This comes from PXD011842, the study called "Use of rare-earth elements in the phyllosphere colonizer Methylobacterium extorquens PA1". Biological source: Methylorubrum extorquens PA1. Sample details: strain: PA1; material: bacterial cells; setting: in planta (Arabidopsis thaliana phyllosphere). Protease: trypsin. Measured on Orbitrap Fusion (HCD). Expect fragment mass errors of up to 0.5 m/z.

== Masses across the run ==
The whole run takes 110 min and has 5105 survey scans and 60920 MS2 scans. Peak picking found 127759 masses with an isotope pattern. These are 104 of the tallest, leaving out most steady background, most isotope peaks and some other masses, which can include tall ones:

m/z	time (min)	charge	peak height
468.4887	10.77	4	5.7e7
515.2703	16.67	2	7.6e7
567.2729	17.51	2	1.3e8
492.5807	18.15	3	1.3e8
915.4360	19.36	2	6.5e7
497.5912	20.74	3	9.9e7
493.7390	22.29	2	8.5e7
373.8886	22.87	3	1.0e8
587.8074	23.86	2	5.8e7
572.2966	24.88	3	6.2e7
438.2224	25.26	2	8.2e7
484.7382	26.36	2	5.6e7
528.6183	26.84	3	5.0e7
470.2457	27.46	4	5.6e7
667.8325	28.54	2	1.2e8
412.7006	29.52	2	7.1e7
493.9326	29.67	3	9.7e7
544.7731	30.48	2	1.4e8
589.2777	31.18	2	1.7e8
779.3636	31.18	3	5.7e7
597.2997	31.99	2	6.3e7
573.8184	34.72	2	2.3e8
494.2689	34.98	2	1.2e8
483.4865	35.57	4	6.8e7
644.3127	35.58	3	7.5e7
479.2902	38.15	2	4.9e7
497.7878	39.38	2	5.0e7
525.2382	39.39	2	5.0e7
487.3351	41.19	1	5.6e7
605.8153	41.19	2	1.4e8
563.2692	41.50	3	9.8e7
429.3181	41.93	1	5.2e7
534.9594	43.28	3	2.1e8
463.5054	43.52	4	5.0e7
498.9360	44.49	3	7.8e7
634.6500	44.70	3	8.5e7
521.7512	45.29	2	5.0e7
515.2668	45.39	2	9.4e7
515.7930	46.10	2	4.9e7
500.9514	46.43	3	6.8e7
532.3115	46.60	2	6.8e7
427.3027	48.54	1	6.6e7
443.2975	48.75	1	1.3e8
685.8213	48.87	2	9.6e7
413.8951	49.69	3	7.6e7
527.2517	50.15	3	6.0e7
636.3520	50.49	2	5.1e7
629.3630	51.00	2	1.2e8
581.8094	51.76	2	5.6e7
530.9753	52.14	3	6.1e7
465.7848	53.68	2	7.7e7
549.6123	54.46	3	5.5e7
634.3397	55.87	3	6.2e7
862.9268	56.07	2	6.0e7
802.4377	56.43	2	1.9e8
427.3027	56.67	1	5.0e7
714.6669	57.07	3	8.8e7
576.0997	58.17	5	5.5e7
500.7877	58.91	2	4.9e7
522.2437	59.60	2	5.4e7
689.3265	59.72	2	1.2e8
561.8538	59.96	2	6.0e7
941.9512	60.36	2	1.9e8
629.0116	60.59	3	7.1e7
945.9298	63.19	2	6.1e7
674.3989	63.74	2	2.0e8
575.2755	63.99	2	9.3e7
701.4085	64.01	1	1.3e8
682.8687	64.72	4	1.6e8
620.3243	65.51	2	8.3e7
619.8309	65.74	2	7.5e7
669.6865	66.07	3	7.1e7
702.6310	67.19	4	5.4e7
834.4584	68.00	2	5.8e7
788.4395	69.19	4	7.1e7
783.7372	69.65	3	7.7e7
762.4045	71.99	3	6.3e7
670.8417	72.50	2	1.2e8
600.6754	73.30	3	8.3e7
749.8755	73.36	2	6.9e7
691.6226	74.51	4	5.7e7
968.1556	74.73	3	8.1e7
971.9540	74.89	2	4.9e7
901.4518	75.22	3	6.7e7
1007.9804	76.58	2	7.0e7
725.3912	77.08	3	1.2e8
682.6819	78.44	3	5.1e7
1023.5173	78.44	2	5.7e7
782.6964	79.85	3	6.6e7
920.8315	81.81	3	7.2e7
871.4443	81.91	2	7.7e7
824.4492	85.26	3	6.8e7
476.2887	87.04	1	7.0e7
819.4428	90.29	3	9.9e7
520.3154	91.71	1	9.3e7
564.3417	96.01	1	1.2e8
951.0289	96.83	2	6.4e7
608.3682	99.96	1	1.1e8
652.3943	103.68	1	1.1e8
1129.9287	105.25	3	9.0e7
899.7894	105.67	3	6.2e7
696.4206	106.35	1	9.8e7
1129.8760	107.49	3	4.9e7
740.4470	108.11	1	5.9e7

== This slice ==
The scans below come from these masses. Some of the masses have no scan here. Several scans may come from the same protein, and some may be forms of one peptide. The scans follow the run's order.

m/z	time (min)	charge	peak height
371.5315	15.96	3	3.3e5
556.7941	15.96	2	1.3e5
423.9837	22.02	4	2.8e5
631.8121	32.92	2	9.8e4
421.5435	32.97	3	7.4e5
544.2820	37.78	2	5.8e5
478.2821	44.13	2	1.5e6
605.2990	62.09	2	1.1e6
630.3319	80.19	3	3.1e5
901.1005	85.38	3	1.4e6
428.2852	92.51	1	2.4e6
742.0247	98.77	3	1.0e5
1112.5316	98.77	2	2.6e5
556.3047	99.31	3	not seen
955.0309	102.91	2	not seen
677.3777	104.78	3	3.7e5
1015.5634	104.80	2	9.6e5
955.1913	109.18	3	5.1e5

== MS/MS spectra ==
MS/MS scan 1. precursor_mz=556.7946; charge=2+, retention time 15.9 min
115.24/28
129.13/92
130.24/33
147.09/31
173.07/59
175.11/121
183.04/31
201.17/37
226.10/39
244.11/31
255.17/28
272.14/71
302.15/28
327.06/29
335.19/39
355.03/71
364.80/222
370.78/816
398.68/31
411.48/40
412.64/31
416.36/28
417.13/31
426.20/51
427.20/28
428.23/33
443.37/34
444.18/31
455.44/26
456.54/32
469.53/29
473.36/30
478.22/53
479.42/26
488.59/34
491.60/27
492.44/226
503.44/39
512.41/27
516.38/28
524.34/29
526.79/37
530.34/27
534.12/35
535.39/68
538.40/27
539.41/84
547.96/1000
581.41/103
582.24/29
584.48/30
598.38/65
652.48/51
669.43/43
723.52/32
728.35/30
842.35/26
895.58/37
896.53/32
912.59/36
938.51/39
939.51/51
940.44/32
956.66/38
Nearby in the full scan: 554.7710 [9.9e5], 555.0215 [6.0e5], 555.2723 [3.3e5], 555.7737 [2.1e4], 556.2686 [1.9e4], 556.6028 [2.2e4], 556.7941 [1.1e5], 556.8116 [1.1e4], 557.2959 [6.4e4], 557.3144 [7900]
Candidate: EAGDAAGLRPR - very high, 99%
Labelled peaks:
y1	175.11
y2	272.14
y5	598.38
y6	669.43
y7++	370.78
y9	912.59
y10++	492.44
b2	201.17
b10	938.51
y2-NH3	255.17
y4-NH3	524.34
y5-NH3	581.41
y6-NH3	652.48
y7-NH3	723.52
b2-H2O	183.04
b4-H2O	355.03
b5-H2O	426.20
a2	173.07
parent-H2O++	547.96
y5-NH3 M+1	582.24

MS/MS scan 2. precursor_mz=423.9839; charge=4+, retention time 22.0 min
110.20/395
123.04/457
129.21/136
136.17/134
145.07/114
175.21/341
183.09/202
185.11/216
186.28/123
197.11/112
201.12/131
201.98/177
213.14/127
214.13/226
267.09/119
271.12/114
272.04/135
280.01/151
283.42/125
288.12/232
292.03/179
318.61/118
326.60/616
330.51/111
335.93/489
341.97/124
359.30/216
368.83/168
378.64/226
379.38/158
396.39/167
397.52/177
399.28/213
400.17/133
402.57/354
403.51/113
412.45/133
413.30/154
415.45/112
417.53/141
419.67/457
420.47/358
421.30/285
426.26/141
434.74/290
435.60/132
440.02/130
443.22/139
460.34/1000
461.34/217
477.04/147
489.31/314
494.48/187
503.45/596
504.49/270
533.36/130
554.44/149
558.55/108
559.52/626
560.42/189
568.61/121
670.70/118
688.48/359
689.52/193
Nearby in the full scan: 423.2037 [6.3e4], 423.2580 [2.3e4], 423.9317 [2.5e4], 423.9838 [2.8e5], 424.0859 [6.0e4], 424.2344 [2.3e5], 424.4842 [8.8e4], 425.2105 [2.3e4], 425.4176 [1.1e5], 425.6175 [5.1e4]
Candidate: GRGKPDGSLHEVTALR - very high, 99%
Labelled peaks:
y1	175.21
y3	359.30
y4	460.34
y5	559.52
y6	688.48
b2	214.13
b3	271.12
b3++	136.17
b4	399.28
b9++	434.74
b10++	503.45
b10+++	335.93
b2-NH3	197.11
parent-H2O++++	419.67
imm H	110.20
y4 M+1	461.34
y5 M+1	560.42
y6 M+1	689.52

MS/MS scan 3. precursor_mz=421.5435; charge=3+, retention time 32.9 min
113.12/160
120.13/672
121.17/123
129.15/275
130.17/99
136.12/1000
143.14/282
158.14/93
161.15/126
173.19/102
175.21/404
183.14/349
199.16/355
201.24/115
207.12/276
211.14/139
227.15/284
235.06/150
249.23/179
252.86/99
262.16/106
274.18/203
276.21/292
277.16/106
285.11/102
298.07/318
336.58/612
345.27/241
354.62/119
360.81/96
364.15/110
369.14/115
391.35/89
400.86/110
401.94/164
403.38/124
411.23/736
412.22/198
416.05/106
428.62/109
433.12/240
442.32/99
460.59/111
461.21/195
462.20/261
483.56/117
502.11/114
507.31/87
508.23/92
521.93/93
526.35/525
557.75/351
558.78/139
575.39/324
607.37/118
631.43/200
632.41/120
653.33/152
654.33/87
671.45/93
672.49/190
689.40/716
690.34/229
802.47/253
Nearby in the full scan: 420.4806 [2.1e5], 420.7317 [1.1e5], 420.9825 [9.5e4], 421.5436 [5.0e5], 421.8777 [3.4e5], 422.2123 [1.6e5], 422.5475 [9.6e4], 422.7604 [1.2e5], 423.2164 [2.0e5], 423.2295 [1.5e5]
Candidate: PEAYIYDHVR - very high, 99%
Labelled peaks:
y1	175.21
y2	274.18
y3	411.23
y4	526.35
y5	689.40
y5++	345.27
y6	802.47
y6++	401.94
y7++	483.56
b2	227.15
b3	298.07
b4	461.21
b6++	369.14
y1-NH3	158.14
a2	199.16
imm Y	136.12
y3 M+1	412.22
y5 M+1	690.34

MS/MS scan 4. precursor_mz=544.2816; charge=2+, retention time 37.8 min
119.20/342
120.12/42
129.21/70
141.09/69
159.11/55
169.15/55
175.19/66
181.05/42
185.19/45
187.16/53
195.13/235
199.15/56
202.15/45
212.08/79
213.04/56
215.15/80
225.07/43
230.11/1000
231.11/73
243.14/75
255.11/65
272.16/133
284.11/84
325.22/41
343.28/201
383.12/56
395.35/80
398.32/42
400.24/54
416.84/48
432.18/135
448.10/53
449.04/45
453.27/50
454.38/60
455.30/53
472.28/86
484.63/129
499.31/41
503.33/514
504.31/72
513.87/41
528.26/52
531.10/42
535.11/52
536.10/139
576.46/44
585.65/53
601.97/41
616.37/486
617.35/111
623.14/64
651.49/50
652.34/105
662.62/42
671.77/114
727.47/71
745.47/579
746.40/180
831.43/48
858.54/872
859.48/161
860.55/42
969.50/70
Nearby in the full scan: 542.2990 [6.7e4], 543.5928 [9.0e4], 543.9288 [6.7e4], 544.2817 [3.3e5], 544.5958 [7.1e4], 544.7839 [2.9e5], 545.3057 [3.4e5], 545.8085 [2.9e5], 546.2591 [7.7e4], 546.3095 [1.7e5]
Candidate: unknown

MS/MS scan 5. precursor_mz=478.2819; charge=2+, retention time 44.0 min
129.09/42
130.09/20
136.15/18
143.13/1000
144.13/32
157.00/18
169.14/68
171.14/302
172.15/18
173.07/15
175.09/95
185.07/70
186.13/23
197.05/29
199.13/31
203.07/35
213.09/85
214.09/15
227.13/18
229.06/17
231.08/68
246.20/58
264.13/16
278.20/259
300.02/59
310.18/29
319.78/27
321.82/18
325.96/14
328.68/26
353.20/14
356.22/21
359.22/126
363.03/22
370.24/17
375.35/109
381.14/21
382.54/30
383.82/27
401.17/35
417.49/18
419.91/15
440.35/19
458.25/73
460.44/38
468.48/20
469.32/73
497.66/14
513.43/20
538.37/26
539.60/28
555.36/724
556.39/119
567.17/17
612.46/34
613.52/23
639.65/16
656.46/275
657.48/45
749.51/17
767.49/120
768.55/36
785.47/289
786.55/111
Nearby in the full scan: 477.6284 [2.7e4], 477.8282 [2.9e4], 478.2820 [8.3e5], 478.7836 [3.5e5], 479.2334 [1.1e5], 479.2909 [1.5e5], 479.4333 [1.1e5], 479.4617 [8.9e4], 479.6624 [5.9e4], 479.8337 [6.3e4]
Candidate: GIETPVLAR - very high, 99%
Labelled peaks:
y1	175.09
y2	246.20
y3	359.22
y4	458.25
y5	555.36
y5++	278.20
y6	656.46
y6++	328.68
y7	785.47
b2	171.14
b3	300.02
b4	401.17
y5-NH3	538.37
y7-H2O	767.49
a2	143.13
parent-H2O++	469.32
y5 M+1	556.39
y6 M+1	657.48
y7-H2O M+1	768.55
y7 M+1	786.55

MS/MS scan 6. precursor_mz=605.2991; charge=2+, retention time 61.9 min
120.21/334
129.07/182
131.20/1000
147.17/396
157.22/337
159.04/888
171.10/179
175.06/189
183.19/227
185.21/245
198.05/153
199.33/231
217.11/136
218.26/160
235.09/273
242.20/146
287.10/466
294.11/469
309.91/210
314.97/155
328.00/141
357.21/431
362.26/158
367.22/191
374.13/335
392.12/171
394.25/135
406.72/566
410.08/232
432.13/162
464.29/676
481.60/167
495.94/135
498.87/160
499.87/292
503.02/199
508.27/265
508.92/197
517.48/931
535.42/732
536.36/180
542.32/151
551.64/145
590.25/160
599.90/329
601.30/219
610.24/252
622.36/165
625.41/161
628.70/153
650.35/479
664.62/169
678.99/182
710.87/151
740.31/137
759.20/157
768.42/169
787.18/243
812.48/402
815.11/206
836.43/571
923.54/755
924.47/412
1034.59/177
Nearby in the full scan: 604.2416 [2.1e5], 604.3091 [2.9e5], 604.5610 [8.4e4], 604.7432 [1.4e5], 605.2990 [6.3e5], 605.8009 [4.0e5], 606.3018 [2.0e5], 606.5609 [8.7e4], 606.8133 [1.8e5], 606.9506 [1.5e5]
Candidate: SAQSWGEGLFK - very high, 99%
Labelled peaks:
y1	147.17
y2	294.11
y4	464.29
y6	650.35
y7	836.43
y8	923.54
b3	287.10
b4	374.13
y1-H2O	129.07
b4-NH3	357.21
b5-H2O	542.32
a2	131.20
imm F	120.21
y8 M+1	924.47

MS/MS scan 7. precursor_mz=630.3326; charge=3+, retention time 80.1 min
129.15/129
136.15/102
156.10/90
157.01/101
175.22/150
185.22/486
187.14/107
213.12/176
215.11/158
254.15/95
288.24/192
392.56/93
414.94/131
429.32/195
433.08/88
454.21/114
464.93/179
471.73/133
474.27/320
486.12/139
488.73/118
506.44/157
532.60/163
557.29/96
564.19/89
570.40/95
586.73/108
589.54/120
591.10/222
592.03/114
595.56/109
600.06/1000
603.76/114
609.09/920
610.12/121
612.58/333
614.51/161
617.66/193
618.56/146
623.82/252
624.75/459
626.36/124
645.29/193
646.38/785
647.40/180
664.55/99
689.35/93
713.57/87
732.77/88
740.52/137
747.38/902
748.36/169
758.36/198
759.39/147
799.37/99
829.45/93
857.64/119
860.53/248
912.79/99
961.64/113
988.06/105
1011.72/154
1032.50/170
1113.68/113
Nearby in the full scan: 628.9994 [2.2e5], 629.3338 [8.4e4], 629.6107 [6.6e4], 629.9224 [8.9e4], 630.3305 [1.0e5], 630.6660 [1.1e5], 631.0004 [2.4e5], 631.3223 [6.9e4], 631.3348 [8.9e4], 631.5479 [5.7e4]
Candidate: VLGGSC(cam)AIVATLTGDGEIR - very high, 99%
Labelled peaks:
y1	175.22
y2	288.24
y4	474.27
y6	646.38
y7	747.38
y8	860.53
y9	961.64
y10	1032.50
b2	213.12
b7	645.29
b8	758.36
b9++	429.32
b10++	464.93
b11-H2O++	506.44
a2	185.22
y6 M+1	647.40
y7 M+1	748.36

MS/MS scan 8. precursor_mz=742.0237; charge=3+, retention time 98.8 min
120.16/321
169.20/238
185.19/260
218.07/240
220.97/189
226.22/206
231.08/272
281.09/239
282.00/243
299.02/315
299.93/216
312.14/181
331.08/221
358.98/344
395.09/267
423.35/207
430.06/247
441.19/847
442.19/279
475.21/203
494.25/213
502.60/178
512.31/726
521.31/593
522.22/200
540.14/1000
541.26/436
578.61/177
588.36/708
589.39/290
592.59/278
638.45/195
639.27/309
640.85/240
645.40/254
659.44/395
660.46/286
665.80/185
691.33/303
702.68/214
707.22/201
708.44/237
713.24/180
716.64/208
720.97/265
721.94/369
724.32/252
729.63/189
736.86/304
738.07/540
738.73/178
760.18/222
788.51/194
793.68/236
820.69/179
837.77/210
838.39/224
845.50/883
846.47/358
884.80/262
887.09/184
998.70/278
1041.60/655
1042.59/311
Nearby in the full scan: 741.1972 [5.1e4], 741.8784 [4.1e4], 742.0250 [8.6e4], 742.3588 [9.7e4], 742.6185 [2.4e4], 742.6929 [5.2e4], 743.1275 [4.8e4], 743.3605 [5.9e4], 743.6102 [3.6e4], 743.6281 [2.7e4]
Candidate: (pyro)-QVDDVVLGC(cam)VDPVGEAGGDIAR - very high, 99%
Labelled peaks:
y6	588.36
y7	659.44
y8	788.51
y9	845.50
y11	1041.60
y11++	521.31
y14++	708.44
y15++	736.86
y16++	793.68
b4	441.19
b5	540.14
b6	639.27
b11++	592.59
b12++	640.85
b17-H2O++	838.39
y9++ or b4-H2O	423.35
b4 M+1	442.19
b5 M+1	541.26
y6 M+1	589.39
y9 M+1	846.47
y11 M+1	1042.59

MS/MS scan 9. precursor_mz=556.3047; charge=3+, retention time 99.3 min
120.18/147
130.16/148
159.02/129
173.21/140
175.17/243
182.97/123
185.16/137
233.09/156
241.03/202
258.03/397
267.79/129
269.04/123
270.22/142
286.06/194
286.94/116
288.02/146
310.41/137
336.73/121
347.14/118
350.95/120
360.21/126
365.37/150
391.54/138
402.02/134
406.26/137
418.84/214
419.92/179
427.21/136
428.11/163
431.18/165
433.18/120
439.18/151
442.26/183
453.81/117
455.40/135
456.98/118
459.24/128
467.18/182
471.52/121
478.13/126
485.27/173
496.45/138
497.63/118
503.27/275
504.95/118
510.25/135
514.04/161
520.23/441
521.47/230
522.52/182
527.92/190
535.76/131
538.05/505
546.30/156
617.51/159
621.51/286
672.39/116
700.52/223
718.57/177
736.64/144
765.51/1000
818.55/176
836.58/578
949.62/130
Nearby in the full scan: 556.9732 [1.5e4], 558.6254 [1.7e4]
Candidate: WVFLATLAGSTTLMR - very high, 99%
Labelled peaks:
y1	175.17
y4	520.23
y5	621.51
y7	765.51
y8	836.58
y8++	418.84
y9	949.62
b4	546.30
b5	617.51
b6	718.57
b6-H2O	700.52
a2	258.03
imm F	120.18

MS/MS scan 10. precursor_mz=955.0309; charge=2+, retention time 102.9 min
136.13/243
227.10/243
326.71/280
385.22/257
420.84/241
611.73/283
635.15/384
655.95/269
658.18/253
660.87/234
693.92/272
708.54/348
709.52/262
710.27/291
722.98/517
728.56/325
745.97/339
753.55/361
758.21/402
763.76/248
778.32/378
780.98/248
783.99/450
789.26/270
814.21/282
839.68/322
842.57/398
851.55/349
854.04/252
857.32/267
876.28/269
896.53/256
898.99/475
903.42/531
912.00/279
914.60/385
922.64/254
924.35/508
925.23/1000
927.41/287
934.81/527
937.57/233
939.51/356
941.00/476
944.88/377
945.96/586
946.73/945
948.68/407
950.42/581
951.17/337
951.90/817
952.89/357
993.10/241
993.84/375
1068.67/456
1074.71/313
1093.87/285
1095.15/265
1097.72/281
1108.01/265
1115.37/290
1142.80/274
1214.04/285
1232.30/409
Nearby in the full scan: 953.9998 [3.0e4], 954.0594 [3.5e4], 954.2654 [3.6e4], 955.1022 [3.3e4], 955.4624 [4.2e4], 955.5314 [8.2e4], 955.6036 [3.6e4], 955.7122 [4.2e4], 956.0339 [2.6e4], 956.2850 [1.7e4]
Candidate: ASPEAGALAGVAGAVAGTLLGR - low, 55%
Labelled peaks:
y9	857.32
y10	914.60
y20++	876.28
b4	385.22
b11	924.35
y10-H2O or a11	896.53
parent-H2O++	945.96

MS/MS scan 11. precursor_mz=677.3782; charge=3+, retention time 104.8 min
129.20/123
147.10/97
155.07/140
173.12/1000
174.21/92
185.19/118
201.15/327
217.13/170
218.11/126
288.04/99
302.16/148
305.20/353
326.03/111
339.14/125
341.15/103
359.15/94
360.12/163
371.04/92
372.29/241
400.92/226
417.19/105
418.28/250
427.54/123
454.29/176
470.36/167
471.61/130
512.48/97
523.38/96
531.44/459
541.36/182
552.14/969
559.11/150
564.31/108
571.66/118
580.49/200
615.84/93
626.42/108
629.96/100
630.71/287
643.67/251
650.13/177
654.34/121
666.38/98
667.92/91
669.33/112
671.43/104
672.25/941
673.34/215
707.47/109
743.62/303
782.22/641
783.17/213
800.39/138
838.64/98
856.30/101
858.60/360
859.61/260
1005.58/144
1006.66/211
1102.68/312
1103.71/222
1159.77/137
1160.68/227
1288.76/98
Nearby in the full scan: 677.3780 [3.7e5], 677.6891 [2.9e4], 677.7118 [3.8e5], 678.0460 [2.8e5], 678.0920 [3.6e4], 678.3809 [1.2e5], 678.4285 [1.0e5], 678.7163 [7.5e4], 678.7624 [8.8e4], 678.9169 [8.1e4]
Candidate: TVTADALAGAGPFDLVLLSAK - very high, 99%
Labelled peaks:
y1	147.10
y3	305.20
y4	418.28
y5	531.44
y7	743.62
y8	858.60
y9	1005.58
y10	1102.68
y10++	552.14
y11	1159.77
y11++	580.49
y12++	615.84
b2	201.15
b3	302.16
b9	800.39
b5-H2O	470.36
b6-H2O	541.36
b7-H2O	654.34
a2	173.12
y7++ or b8++	372.29
y10 M+1	1103.71

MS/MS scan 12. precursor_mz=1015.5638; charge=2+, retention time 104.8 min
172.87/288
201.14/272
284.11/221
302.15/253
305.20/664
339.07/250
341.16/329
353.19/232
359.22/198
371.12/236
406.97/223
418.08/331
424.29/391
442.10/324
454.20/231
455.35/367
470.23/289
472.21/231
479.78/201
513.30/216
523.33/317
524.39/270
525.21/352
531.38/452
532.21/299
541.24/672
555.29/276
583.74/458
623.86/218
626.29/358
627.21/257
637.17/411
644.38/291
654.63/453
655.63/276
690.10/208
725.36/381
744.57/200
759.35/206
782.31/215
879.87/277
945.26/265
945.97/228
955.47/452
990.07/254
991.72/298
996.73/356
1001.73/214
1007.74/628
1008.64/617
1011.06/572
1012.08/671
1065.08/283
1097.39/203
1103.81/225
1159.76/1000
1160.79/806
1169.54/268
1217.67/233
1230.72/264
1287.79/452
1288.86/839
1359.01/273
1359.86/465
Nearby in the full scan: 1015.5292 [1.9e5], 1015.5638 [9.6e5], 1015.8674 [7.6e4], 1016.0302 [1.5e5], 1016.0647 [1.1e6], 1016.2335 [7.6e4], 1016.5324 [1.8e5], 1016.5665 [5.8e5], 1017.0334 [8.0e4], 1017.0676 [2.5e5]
Same neutral mass as scan 11, at another charge and at about the same time. Shared peaks include scan 11's b2, b3, y3, y5 and y11.
Candidate: TVTADALAGAGPFDLVLLSAK - very high, 98%
Labelled peaks:
y3	305.20
y5	531.38
y11	1159.76
y12	1230.72
y13	1287.79
b2	201.14
b3	302.15
b3-H2O	284.11
b5-H2O	470.23
b6-H2O	541.24
b8-H2O	725.36
a7 or y13++	644.38
y11 M+1	1160.79

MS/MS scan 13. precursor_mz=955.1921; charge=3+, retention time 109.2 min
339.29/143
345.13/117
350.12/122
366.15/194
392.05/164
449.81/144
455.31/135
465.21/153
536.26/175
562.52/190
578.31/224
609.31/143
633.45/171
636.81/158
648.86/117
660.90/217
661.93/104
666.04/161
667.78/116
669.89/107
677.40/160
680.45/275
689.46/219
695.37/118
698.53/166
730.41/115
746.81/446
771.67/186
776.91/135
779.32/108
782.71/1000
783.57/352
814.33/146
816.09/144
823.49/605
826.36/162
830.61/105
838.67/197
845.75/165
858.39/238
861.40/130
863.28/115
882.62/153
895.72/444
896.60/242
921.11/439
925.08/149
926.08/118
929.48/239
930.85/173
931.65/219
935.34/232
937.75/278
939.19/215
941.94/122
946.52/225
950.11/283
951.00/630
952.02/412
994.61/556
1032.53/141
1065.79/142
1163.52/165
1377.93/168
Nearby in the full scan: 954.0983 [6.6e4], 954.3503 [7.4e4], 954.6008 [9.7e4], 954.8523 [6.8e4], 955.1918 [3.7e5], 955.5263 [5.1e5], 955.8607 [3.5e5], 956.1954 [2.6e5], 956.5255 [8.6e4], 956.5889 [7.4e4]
Candidate: AYDLDSVVADVAPAVGPGTAVLPILNGLR - high, 90%
Labelled peaks:
y3	345.13
y7	782.71
y7++	392.05
y8	895.72
y9	994.61
y10	1065.79
y14	1377.93
y14++	689.46
y17++	823.49
b3	350.12
b5	578.31
y7 M+1	783.57
y8 M+1	896.60

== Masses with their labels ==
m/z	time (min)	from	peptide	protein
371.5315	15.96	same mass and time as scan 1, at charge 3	EAGDAAGLRPR	Acetyl-CoA C-acetyltransferase (A0AAX3WCM6)
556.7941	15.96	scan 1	EAGDAAGLRPR	Acetyl-CoA C-acetyltransferase (A0AAX3WCM6)
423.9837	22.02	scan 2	GRGKPDGSLHEVTALR	Acetyl-CoA C-acetyltransferase (A0AAX3WCM6)
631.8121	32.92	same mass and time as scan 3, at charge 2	PEAYIYDHVR	Acetyl-CoA C-acetyltransferase (A0AAX3WCM6)
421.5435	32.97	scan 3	PEAYIYDHVR	Acetyl-CoA C-acetyltransferase (A0AAX3WCM6)
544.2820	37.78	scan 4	unassigned	-
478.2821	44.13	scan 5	GIETPVLAR	panE
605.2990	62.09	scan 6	SAQSWGEGLFK	Acetyl-CoA C-acetyltransferase (A0AAX3WCM6)
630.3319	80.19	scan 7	VLGGSC(cam)AIVATLTGDGEIR	panE
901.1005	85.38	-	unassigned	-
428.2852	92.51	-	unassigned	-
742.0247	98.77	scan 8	(pyro)-QVDDVVLGC(cam)VDPVGEAGGDIAR	Acetyl-CoA C-acetyltransferase (A0AAX3WCM6)
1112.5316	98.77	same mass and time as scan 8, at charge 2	(pyro)-QVDDVVLGC(cam)VDPVGEAGGDIAR	Acetyl-CoA C-acetyltransferase (A0AAX3WCM6)
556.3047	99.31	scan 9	WVFLATLAGSTTLMR	panE
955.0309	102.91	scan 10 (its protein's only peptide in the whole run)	ASPEAGALAGVAGAVAGTLLGR (uncertain)	DUF4126 domain-containing protein (A0AAX3WHV3), if the peptide is right (rests on one peptide)
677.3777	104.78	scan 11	TVTADALAGAGPFDLVLLSAK	panE
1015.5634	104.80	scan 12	TVTADALAGAGPFDLVLLSAK	panE
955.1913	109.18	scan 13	AYDLDSVVADVAPAVGPGTAVLPILNGLR	panE

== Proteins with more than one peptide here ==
- Scans 1, 2, 3, 6 and 8: 5 peptides of Acetyl-CoA C-acetyltransferase (KEC54_17890, A0AAX3WCM6, Methylorubrum extorquens). These scans cover residues 2-11, 15-30, 49-70, 177-187 and 272-282 of its 402 residues.
- Scans 5, 7, 9, 11, 12 and 13: 5 peptides of 2-dehydropantoate 2-reductase (panE, A0AAX3W9E3, Methylorubrum extorquens). These scans cover residues 59-108, 122-140, 189-203 and 287-295 of its 312 residues.